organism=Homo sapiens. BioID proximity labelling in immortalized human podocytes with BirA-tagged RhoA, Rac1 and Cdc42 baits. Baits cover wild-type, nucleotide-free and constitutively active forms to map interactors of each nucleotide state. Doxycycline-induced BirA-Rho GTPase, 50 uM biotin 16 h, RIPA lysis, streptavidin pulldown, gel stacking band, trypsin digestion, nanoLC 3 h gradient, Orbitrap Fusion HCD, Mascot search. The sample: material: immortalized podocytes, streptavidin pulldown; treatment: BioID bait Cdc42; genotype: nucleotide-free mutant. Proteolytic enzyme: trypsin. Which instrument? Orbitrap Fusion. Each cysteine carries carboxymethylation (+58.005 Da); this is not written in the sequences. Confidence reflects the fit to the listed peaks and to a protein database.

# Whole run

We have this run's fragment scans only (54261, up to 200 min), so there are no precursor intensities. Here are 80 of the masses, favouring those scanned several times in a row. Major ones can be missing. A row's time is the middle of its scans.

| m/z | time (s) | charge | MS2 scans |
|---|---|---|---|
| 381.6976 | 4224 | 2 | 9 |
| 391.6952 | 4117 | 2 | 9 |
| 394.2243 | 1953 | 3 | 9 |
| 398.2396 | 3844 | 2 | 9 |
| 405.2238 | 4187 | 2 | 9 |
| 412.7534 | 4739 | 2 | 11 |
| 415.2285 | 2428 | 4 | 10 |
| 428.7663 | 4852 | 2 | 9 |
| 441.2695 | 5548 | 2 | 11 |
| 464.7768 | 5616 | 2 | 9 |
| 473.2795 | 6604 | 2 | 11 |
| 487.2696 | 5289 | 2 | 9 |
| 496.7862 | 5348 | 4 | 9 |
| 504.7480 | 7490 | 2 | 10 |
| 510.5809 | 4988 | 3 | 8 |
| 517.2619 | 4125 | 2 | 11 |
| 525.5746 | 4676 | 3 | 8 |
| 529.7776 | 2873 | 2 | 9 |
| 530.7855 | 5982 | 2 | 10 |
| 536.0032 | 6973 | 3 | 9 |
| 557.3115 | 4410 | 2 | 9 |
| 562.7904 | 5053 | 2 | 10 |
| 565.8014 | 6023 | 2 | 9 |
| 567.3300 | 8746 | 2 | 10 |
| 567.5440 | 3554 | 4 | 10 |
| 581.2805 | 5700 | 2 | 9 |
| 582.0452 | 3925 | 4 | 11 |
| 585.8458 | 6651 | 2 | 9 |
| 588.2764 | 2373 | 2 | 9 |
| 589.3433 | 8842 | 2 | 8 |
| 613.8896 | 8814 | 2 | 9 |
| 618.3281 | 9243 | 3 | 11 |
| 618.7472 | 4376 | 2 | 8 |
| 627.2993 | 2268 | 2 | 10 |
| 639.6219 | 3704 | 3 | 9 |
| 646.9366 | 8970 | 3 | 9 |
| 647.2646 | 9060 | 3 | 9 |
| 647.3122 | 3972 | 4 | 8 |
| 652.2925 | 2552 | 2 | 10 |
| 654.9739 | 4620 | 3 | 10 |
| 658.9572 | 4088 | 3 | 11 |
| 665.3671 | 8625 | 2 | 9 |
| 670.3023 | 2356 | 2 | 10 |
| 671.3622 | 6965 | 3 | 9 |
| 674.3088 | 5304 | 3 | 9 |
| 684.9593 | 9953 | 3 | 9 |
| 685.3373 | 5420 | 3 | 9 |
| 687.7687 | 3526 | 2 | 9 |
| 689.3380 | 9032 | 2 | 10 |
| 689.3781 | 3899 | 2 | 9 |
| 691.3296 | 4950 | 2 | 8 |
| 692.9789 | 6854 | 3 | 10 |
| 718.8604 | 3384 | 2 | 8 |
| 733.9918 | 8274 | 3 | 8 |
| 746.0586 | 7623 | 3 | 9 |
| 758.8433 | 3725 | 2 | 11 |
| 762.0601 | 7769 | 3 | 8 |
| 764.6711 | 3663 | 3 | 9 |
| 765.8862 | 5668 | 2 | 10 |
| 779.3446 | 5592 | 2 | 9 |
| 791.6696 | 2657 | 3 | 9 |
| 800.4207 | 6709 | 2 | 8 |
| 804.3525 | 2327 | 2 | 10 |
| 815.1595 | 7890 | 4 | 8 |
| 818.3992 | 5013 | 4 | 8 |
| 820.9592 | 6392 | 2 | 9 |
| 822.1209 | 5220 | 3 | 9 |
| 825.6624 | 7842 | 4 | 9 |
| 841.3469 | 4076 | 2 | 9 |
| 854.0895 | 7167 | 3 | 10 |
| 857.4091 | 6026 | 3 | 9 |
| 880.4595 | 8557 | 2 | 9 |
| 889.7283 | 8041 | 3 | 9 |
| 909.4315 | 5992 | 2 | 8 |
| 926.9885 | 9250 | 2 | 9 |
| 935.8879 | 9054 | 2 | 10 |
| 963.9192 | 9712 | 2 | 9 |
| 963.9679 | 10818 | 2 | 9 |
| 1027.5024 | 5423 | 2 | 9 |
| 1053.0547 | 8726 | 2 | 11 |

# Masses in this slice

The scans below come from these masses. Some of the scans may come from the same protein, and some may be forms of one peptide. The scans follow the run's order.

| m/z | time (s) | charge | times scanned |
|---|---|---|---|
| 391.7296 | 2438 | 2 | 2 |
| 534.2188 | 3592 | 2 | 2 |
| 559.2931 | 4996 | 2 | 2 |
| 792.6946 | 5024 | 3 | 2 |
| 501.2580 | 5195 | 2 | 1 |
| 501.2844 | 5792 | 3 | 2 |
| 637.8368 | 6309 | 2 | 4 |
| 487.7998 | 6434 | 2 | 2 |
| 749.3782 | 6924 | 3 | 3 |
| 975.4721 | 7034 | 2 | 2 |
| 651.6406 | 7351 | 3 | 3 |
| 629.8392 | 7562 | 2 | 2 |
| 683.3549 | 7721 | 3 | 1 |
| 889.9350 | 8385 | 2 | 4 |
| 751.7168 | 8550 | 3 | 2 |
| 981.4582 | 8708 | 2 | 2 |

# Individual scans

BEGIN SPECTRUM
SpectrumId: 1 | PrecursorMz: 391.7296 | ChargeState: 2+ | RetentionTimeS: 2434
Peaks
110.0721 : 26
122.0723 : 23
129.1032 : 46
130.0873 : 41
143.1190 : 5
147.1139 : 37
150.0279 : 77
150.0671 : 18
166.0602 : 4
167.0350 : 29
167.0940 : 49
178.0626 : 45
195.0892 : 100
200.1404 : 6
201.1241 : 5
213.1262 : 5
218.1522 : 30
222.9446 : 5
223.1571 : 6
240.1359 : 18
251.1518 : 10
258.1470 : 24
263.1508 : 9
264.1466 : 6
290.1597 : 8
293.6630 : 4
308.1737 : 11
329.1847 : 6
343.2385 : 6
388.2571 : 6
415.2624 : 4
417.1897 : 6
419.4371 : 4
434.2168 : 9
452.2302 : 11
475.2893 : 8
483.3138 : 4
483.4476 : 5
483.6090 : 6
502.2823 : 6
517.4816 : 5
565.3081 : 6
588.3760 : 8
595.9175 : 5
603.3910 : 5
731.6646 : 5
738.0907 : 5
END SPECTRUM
Fragment annotation: 147.1139 is y1 +K, 218.1522 is y2 +A, 388.2571 is y4 +GL, 475.2893 is y5 +S, 588.3760 is y6 +L, 195.0892 is b2 +GH, 308.1737 is b3 +L, 452.2302 is b5 +SG, 565.3081 is b6 +L, 129.1032 is y1-H2O, 130.0873 is y1-NH3, 200.1404 is y2-H2O, 201.1241 is y2-NH3, 290.1597 is b3-H2O, 434.2168 is b5-H2O, 167.0940 is a2, 223.1571 is internal-HL-CO, 240.1359 is internal-LSG-H2O, 251.1518 is internal-HL, 258.1470 is internal-LSG, 329.1847 is internal-SGLA, 110.0721 is imm H
Best match: GHLSGLAK
Confidence: high, 99%

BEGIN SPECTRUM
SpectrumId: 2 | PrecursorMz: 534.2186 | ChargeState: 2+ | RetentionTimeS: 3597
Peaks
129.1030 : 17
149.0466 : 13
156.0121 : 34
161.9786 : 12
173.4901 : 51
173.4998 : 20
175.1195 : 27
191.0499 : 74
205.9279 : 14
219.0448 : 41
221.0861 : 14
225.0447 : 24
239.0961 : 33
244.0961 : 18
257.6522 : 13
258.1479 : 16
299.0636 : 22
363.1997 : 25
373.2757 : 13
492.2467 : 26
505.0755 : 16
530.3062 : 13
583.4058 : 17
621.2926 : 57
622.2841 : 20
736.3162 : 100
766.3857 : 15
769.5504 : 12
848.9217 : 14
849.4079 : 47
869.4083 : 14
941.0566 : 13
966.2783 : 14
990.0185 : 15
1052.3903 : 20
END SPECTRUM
Fragment annotation: 175.1195 is y1 +R, 363.1997 is y3 +TS, 492.2467 is y4 +E, 621.2926 is y5 +E, 736.3162 is y6 +D, 849.4079 is y7 +L, 219.0448 is b2 +GC, 191.0499 is a2
Best match: GCLDEETSR
Confidence: high, 99%

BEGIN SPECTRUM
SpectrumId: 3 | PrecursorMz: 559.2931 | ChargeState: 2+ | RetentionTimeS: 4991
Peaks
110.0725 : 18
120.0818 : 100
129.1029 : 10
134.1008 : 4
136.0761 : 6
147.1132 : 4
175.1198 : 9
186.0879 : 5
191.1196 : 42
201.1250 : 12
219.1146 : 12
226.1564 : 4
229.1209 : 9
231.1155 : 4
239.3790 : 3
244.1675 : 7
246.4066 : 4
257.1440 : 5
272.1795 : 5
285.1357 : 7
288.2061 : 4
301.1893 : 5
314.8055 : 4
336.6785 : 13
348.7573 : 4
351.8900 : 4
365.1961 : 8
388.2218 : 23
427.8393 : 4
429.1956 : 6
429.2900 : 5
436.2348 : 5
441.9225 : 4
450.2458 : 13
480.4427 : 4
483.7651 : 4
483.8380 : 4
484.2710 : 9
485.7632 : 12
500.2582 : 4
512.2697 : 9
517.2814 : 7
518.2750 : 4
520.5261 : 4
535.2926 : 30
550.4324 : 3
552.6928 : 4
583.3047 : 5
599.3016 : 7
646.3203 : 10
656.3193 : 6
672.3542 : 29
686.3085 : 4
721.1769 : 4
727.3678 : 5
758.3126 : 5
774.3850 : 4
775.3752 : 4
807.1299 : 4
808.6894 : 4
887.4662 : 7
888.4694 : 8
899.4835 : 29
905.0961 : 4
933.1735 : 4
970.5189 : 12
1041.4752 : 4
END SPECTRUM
Fragment annotation: 147.1132 is y1 +K, 244.1675 is y2 +P, 301.1893 is y3 +G, 388.2218 is y4 +S, 535.2926 is y5 +F, 672.3542 is y6 +H, 336.6785 is y6²⁺, 899.4835 is y9 +GGL, 450.2458 is y9²⁺, 970.5189 is y10 +A, 485.7632 is y10²⁺, 219.1146 is b2 +FA, 583.3047 is b6, 129.1029 is y1-H2O, 226.1564 is y2-H2O, 517.2814 is y5-H2O, 191.1196 is a2, 186.0879 is internal-AGG, 257.1440 is internal-HF-CO, 285.1357 is internal-HF, 365.1961 is internal-GGLH, 110.0725 is imm H, 120.0818 is imm F
Best match: FAGGLHFSGPK
Confidence: high, 99%

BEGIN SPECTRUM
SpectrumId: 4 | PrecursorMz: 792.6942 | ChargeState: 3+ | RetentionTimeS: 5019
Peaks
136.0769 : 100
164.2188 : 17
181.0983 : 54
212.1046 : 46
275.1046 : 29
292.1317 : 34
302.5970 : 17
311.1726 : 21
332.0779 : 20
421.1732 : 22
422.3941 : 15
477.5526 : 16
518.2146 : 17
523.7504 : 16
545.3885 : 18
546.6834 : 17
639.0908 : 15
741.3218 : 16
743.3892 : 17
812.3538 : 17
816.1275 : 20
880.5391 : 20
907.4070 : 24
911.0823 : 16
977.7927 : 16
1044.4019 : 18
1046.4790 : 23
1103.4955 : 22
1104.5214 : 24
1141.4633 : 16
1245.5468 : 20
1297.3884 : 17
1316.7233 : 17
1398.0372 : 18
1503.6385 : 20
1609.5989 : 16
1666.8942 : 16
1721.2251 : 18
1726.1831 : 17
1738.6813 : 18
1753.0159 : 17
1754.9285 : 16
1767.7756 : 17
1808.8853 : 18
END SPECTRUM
Fragment annotation: 741.3218 is y7, 812.3538 is y8 +A, 1046.4790 is y10 +PH, 1103.4955 is y11 +G, 1503.6385 is y15, 907.4070 is y18²⁺ +PNV, 292.1317 is b2 +YQ, 421.1732 is b3 +E, 275.1046 is b2-NH3, 311.1726 is internal-PNV, 136.0769 is imm Y
Best match: YQEAAPNVANNTGPHAASCFGAK
Confidence: fairly high, 90%

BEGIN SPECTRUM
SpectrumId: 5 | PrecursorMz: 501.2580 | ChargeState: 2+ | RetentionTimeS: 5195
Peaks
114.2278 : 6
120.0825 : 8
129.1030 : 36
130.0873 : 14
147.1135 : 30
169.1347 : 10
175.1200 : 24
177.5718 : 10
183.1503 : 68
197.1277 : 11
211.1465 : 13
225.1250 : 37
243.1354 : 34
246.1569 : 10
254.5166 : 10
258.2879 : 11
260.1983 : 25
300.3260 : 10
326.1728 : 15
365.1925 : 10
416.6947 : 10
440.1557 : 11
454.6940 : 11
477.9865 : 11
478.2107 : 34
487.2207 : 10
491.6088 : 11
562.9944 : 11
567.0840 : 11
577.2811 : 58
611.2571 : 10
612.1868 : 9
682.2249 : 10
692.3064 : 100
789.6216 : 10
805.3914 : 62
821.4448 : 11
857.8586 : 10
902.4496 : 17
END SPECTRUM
Fragment annotation: 175.1200 is y1 +R, 246.1569 is y2 +A, 478.2107 is y4 +AC, 577.2811 is y5 +V, 692.3064 is y6 +D, 805.3914 is y7 +L, 902.4496 is y8 +P, 197.1277 is b2 +VP, 169.1347 is a2, 183.1503 is internal-PL-CO, 211.1465 is internal-PL, 326.1728 is internal-PLD
Best match: VPLDVACAR
Confidence: high, 99%

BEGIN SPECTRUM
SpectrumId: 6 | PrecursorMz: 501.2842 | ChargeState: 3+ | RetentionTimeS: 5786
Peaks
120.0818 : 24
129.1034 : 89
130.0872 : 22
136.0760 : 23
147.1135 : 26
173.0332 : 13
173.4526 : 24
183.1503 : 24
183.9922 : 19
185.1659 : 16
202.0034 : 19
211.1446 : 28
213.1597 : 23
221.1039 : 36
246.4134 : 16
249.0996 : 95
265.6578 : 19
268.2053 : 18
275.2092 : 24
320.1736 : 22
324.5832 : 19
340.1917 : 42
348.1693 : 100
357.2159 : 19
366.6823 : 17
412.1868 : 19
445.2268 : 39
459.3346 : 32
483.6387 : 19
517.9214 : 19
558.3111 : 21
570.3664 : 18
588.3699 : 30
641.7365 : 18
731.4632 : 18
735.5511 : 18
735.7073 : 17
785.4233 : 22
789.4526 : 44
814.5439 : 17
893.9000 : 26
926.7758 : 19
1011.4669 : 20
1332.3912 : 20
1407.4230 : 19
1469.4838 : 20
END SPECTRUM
Fragment annotation: 147.1135 is y1 +K, 275.2092 is y2 +K, 459.3346 is y4 +AL, 588.3699 is y5 +E, 249.0996 is b2 +(pyro)-QH, 348.1693 is b3 +V, 445.2268 is b4 +P, 558.3111 is b5 +L, 129.1034 is y1-H2O, 130.0872 is y1-NH3, 570.3664 is y5-H2O, 221.1039 is a2, 320.1736 is a3, 340.1917 is internal-PLE
Best match: (pyro)-QHVPLEQVEALKK
Confidence: high, 99%

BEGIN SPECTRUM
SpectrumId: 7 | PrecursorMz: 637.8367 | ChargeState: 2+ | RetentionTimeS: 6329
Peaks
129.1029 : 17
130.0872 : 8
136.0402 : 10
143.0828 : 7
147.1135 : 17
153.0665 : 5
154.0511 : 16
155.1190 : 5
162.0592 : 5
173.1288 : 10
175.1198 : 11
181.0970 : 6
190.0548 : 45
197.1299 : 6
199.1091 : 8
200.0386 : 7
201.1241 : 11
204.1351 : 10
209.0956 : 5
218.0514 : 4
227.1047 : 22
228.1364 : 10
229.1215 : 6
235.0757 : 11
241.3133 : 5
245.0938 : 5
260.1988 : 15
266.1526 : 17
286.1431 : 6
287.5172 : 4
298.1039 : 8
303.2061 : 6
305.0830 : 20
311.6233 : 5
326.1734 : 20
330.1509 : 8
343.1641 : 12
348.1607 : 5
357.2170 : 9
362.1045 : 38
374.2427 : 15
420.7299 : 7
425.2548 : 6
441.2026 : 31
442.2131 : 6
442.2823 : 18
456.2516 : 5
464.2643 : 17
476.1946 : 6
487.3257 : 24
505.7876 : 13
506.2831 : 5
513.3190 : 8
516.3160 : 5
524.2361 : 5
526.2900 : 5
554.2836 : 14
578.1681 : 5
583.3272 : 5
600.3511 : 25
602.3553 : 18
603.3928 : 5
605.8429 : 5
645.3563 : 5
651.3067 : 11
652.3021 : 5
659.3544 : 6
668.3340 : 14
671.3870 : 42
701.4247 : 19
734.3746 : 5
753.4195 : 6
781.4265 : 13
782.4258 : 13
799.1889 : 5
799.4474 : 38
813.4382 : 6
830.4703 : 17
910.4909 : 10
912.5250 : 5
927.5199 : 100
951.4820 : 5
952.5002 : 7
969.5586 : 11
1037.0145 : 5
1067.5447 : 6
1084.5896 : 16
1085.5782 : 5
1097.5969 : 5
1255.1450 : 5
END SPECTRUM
Fragment annotation: 147.1135 is y1 +K, 260.1988 is y2 +L, 374.2427 is y3 +N, 487.3257 is y4 +L, 602.3553 is y5 +D, 701.4247 is y6 +V, 830.4703 is y7 +E, 927.5199 is y8 +P, 464.2643 is y8²⁺, 201.1241 is b2 +IS, 348.1607 is b3 +M(ox), 129.1029 is y1-H2O, 130.0872 is y1-NH3, 357.2170 is y3-NH3, 813.4382 is y7-NH3, 910.4909 is y8-NH3, 1097.5969 is y10-CH4SO, 330.1509 is b3-H2O, 951.4820 is b9-CH4SO, 173.1288 is a2, 605.8429 is prec-CH4SO²⁺, 326.1734 is internal-PEV, 343.1641 is internal-DLN, 441.2026 is internal-PEVD, 456.2516 is internal-DLNL, 554.2836 is internal-PEVDL, 668.3340 is internal-PEVDLN
Best match: ISM(ox)PEVDLNLK
Confidence: fairly high, 95%

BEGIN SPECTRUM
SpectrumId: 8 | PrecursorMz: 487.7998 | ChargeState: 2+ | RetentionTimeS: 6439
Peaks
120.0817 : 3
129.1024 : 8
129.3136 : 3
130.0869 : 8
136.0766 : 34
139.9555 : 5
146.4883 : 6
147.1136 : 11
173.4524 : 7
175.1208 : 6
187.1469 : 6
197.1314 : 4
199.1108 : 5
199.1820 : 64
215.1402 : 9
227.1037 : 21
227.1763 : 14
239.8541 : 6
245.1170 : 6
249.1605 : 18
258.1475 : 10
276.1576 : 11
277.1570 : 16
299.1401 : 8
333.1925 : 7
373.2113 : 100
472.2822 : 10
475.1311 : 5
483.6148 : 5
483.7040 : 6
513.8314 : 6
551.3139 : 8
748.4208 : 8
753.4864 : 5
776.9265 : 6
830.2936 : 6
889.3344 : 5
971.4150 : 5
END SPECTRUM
Fragment annotation: 147.1136 is y1 +K, 276.1576 is y2 +E, 373.2113 is y3 +P, 472.2822 is y4 +V, 748.4208 is y6 +YL, 227.1763 is b2 +LI, 129.1024 is y1-H2O, 130.0869 is y1-NH3, 258.1475 is y2-H2O, 199.1820 is a2, 197.1314 is internal-VP, 199.1108 is internal-PE-CO, 227.1037 is internal-PE, 249.1605 is internal-IY-CO, 277.1570 is internal-IY, 136.0766 is imm Y
Best match: LIYLVPEK
Confidence: high, 99%

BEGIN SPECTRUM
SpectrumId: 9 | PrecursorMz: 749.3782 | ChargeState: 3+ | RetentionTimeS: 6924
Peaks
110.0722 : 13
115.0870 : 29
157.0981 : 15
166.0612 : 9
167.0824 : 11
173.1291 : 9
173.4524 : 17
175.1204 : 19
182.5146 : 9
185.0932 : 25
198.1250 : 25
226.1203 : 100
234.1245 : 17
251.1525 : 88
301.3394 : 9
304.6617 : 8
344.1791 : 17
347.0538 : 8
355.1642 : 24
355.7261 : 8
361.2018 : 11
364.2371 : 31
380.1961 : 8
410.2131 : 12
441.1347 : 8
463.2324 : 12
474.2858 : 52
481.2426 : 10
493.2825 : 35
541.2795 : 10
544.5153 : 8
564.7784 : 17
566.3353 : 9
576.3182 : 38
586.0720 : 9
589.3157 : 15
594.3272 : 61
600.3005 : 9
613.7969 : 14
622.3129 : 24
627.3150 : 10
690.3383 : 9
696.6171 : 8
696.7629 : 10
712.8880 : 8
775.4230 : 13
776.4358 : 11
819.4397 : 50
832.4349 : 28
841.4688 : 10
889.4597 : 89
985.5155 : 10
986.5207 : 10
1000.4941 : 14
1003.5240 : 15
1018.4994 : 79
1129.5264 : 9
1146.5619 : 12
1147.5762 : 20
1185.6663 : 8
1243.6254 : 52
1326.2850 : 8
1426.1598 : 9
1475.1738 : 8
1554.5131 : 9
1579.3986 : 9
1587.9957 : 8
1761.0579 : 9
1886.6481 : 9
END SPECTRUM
Fragment annotation: 175.1204 is y1 +R, 361.2018 is y2 +W, 474.2858 is y3 +I, 589.3157 is y4 +D, 775.4230 is y6 +SV, 832.4349 is y7 +G, 889.4597 is y8 +G, 1018.4994 is y9 +E, 1146.5619 is y10 +Q, 1243.6254 is y11 +P, 622.3129 is y11²⁺, 251.1525 is b2 +LH, 364.2371 is b3 +L, 493.2825 is b4 +E, 594.3272 is b5 +T, 819.4397 is b7 +PQ, 1003.5240 is b9 +PS, 344.1791 is y2-NH3, 1000.4941 is y9-H2O, 1129.5264 is y10-NH3, 564.7784 is y10-H2O²⁺, 613.7969 is y11-NH3²⁺, 576.3182 is b5-H2O, 985.5155 is b9-H2O, 986.5207 is b9-NH3, 566.3353 is a5, 157.0981 is internal-PS-CO, 167.0824 is internal-PS-H2O, 185.0932 is internal-PS, 198.1250 is internal-PQ-CO, 226.1203 is internal-PQ, 355.1642 is internal-PQE, 380.1961 is internal-HLE, 481.2426 is internal-HLET, 110.0722 is imm H
Best match: LHLETPQPSPQEGGSVDIWR
Confidence: high, 99%

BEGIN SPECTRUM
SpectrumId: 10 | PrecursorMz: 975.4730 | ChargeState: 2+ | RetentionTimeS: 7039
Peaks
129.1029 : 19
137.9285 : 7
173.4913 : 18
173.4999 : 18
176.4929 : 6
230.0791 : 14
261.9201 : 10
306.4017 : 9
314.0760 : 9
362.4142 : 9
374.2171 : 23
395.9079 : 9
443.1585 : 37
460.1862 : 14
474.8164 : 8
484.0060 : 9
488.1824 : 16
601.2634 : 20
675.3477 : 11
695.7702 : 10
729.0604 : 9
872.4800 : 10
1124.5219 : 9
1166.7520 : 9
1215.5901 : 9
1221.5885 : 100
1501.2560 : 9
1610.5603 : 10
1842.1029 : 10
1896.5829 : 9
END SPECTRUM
Fragment annotation: 374.2171 is y3 +QAR, 1124.5219 is y11, 1221.5885 is y12 +P, 675.3477 is y13²⁺ +K, 488.1824 is b4, 601.2634 is b5 +L, 460.1862 is a4
Best match: (pyro)-QFDNLKPSGGYITGDQAR
Confidence: fairly high, 90%

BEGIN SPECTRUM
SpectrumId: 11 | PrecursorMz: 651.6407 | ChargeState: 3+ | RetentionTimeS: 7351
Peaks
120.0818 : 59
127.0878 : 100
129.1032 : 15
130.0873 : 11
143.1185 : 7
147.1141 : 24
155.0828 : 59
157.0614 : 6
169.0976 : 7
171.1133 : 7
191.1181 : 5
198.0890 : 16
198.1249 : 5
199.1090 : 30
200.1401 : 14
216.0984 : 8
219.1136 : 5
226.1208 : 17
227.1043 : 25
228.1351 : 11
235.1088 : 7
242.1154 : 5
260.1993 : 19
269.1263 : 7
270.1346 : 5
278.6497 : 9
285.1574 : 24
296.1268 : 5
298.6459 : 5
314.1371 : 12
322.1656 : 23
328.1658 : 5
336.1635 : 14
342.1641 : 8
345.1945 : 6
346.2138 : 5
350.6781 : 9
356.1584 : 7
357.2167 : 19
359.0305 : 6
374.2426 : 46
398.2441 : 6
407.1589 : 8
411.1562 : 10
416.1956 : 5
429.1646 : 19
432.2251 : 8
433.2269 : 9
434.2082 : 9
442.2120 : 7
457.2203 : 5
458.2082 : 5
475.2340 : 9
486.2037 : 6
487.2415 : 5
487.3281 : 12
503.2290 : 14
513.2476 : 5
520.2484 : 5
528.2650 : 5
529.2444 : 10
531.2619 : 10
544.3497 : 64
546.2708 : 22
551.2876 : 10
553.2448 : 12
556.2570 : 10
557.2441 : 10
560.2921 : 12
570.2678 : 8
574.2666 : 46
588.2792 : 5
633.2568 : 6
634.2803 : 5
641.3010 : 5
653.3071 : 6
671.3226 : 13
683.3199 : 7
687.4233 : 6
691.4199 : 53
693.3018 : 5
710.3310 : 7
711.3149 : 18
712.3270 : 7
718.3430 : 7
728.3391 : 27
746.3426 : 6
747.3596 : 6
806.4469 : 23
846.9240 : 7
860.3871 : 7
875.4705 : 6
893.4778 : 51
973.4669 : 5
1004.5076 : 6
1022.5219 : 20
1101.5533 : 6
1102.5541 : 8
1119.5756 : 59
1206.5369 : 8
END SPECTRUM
Fragment annotation: no assignments
Best match: unidentified

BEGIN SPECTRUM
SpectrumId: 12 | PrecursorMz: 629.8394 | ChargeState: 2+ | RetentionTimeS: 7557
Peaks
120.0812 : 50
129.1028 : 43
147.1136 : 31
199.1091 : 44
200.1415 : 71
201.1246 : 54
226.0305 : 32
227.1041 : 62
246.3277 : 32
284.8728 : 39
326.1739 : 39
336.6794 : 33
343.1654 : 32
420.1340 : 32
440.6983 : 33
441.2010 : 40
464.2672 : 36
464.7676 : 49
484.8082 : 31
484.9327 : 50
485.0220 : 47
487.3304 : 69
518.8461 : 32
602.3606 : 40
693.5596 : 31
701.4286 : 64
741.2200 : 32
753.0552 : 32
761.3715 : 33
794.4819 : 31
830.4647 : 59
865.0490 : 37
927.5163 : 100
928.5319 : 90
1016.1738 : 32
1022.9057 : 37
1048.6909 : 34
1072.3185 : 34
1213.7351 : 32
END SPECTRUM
Against scan 7, this peptide measures about 15.99 Da lighter. The peaks in common include that scan's b2, y1, y4, y5, y6, y7, y8 and y8²⁺.
Fragment annotation: 147.1136 is y1 +K, 487.3304 is y4 +LNL, 602.3606 is y5 +D, 701.4286 is y6 +V, 830.4647 is y7 +E, 927.5163 is y8 +P, 464.2672 is y8²⁺, 201.1246 is b2 +IS, 129.1028 is y1-H2O, 326.1739 is internal-PEV, 343.1654 is internal-DLN, 441.2010 is internal-PEVD
Best match: ISMPEVDLNLK
Confidence: fairly high, 95%

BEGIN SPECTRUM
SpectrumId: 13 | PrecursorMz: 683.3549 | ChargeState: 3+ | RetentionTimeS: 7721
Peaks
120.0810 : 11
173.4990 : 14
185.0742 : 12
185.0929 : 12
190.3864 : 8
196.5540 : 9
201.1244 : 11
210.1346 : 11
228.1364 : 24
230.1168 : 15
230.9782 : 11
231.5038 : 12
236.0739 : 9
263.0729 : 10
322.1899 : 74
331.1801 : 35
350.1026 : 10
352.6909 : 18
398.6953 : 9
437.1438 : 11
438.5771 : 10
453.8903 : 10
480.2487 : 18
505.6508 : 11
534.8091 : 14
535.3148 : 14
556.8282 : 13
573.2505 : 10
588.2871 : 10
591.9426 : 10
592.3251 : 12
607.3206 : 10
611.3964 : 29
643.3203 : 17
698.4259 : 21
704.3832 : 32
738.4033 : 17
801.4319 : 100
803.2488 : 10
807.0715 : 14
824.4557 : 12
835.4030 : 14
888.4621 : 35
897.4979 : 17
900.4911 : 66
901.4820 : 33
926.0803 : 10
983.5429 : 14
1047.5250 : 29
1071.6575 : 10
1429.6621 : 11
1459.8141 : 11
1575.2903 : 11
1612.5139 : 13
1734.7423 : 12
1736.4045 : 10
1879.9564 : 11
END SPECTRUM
Fragment annotation: 322.1899 is y2 +FR, 607.3206 is y5 +LGD, 704.3832 is y6 +P, 352.6909 is y6²⁺, 801.4319 is y7 +P, 888.4621 is y8 +S, 611.3964 is b5, 698.4259 is b6 +S, 900.4911 is b8 +SD, 1047.5250 is b9 +M(ox), 983.5429 is y9-H2O, 185.0929 is internal-SP, 201.1244 is internal-LS, 263.0729 is internal-DM(ox), 350.1026 is internal-SDM(ox), 480.2487 is internal-PPLGD, 120.0810 is imm F
Best match: LRDLLSSDM(ox)ISPPLGDFR
Confidence: high, 99%

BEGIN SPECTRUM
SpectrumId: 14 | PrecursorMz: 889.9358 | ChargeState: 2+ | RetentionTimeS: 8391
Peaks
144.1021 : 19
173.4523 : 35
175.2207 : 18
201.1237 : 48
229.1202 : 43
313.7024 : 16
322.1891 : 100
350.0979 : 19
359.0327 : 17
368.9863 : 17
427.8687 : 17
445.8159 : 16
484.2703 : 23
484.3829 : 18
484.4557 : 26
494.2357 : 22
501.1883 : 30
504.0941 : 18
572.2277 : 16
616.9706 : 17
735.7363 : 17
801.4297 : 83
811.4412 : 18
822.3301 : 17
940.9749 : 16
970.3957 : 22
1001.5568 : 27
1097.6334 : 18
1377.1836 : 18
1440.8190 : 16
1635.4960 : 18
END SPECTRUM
Fragment annotation: 322.1891 is y2 +FR, 494.2357 is y4 +GD, 801.4297 is y7 +PPL, 1001.5568 is y9 +IS, 229.1202 is b2 +DL, 201.1237 is a2
Best match: DLLSSDM(ox)ISPPLGDFR
Confidence: fairly high, 90%

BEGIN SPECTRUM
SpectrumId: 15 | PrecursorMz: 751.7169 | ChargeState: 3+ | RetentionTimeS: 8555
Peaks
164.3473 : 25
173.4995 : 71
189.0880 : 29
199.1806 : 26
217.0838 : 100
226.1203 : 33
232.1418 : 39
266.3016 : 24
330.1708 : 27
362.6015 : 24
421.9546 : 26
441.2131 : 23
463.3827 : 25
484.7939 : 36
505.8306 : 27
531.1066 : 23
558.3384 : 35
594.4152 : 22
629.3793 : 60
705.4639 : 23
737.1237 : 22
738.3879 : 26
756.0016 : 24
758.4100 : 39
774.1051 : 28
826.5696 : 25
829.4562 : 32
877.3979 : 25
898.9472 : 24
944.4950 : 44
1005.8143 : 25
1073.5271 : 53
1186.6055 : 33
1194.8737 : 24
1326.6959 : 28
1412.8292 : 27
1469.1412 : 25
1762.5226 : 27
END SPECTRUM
Fragment annotation: 232.1418 is y2 +GR, 558.3384 is y5 +NLV, 629.3793 is y6 +A, 758.4100 is y7 +E, 829.4562 is y8 +A, 944.4950 is y9 +D, 1073.5271 is y10 +E, 1186.6055 is y11 +L, 217.0838 is b2 +SE, 330.1708 is b3 +I, 189.0880 is a2, 441.2131 is internal-PQSQ
Best match: SEIPSPQSQLLEDAEANLVGR
Confidence: high, 99%

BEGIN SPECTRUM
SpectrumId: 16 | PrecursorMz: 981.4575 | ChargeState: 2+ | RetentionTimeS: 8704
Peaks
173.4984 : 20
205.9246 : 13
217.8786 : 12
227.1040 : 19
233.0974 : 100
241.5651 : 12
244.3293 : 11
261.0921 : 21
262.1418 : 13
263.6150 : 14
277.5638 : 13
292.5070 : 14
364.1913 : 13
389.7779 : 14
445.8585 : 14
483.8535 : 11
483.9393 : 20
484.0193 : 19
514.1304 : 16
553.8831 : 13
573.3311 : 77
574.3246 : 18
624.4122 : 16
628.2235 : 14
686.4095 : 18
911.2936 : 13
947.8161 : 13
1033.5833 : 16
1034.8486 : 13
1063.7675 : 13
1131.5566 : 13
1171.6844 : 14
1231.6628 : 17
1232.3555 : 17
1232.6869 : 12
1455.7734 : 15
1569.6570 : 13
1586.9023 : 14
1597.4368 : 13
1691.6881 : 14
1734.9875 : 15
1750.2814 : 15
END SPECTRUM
Fragment annotation: 262.1418 is y2 +DK, 573.3311 is y5 +PLT, 686.4095 is y6 +L, 1231.6628 is y11, 261.0921 is b2 +CV, 233.0974 is a2
Best match: CVEDPETGLCLLPLTDK
Confidence: fairly high, 90%

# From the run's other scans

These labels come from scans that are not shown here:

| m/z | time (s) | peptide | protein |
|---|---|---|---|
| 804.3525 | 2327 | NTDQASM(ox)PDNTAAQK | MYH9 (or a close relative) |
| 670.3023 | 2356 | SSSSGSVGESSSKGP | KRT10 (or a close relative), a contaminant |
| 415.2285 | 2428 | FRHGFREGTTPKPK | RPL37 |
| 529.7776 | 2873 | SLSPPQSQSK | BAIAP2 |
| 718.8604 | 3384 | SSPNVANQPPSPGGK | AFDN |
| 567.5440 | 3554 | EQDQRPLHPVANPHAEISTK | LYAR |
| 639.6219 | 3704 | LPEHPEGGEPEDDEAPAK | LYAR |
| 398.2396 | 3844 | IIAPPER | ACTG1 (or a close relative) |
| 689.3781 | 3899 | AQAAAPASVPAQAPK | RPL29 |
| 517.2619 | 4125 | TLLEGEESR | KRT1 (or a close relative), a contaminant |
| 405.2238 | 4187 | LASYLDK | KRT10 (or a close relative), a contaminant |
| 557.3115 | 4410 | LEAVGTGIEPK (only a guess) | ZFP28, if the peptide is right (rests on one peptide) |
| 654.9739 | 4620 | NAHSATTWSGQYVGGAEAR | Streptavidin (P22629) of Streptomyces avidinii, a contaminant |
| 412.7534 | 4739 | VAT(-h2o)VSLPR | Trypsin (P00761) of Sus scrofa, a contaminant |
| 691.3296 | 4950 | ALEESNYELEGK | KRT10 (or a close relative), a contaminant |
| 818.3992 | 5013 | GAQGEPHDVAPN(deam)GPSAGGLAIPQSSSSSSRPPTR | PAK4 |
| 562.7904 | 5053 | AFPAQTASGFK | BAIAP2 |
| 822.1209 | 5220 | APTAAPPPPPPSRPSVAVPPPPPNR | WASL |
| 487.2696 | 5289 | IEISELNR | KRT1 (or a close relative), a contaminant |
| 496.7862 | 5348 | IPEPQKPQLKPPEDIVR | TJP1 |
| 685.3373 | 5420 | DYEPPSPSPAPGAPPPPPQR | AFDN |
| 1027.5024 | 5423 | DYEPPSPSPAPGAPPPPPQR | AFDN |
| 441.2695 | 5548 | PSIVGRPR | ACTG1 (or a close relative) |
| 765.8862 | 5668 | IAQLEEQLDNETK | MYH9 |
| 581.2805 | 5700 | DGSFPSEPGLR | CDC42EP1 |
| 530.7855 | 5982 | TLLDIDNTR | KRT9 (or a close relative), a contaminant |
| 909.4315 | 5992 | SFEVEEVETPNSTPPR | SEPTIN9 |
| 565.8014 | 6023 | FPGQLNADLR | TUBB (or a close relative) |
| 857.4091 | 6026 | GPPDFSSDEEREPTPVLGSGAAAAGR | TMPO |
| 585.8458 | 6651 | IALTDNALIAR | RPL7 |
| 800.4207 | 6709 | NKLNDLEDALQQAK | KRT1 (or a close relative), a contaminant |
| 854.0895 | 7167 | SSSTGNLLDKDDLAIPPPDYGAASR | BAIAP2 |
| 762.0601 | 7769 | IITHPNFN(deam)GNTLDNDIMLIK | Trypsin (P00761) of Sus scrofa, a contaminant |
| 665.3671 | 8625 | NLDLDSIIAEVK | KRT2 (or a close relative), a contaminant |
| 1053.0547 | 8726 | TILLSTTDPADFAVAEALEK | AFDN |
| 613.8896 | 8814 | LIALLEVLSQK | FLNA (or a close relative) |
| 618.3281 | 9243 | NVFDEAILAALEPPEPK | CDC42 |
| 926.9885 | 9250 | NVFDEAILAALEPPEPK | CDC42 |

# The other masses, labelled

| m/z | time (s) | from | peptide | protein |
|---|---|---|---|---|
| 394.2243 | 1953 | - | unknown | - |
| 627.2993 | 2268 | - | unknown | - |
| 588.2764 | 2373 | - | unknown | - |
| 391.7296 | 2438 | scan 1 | GHLSGLAK | PLEC |
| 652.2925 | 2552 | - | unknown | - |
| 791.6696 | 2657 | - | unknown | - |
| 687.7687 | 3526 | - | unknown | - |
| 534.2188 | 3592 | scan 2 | GCLDEETSR | PLEC |
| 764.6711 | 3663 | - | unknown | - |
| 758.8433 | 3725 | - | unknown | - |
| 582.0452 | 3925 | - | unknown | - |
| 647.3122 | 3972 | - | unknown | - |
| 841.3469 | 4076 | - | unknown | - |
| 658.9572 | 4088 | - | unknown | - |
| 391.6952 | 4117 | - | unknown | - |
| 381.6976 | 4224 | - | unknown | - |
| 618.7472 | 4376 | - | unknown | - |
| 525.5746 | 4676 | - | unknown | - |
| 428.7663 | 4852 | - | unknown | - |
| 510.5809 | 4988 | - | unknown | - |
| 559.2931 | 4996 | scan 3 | FAGGLHFSGPK | AHNAK |
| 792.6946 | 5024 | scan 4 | YQEAAPNVANNTGPHAASCFGAK | CTNND1 |
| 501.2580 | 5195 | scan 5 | VPLDVACAR | PLEC |
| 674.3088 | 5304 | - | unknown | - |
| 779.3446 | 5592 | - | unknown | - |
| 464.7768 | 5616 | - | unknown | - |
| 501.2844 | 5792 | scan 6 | (pyro)-QHVPLEQVEALKK | UACA |
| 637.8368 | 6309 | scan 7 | ISM(ox)PEVDLNLK | AHNAK |
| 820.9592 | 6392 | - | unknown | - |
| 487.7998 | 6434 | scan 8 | LIYLVPEK | ITSN2 |
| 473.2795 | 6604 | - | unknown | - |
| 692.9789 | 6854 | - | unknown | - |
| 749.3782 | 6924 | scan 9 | LHLETPQPSPQEGGSVDIWR | CDC42EP2 |
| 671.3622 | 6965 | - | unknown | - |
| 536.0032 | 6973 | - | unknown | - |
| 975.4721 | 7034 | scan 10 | (pyro)-QFDNLKPSGGYITGDQAR | ITSN2 |
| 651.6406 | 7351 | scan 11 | unknown | - |
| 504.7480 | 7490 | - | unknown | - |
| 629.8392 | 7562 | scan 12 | ISMPEVDLNLK | AHNAK |
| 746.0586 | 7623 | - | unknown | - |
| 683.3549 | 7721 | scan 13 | LRDLLSSDM(ox)ISPPLGDFR | CDC42EP2 |
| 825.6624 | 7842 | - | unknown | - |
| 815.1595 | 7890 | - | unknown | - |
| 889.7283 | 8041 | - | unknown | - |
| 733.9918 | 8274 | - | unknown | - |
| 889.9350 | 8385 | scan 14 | DLLSSDM(ox)ISPPLGDFR | CDC42EP2 |
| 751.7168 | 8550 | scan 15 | SEIPSPQSQLLEDAEANLVGR | PPP1R9A |
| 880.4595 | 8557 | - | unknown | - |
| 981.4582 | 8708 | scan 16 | CVEDPETGLCLLPLTDK | PLEC |
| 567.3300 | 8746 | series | probably a PEG-type polymer or detergent, in a series 44.026 Da apart in neutral mass | - |
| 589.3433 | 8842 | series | probably a PEG-type polymer or detergent, in a series 44.026 Da apart in neutral mass | - |
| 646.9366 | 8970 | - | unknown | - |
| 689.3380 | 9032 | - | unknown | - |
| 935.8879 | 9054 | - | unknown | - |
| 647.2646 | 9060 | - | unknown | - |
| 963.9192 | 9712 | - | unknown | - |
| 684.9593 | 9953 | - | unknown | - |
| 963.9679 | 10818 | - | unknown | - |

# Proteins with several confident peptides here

- Scans 1, 2, 5 and 16: 4 peptides of Plectin (PLEC, Q15149). These scans cover residues 916-923, 3008-3024 and 3289-3306 of its 4684 residues.
- Scans 3, 7 and 12: 2 peptides of Neuroblast differentiation-associated protein AHNAK (AHNAK, Q09666). These scans cover residues 4129-4139 and 5613-5623 of its 5890 residues.
- Scans 8 and 10: 2 peptides of Intersectin-2 (ITSN2, Q9NZM3). These scans cover residues 29-46 and 551-558 of its 1697 residues.
- Scans 9, 13 and 14: 3 peptides of Cdc42 effector protein 2 (CDC42EP2, O14613). These scans cover residues 21-38 and 133-152 of its 210 residues.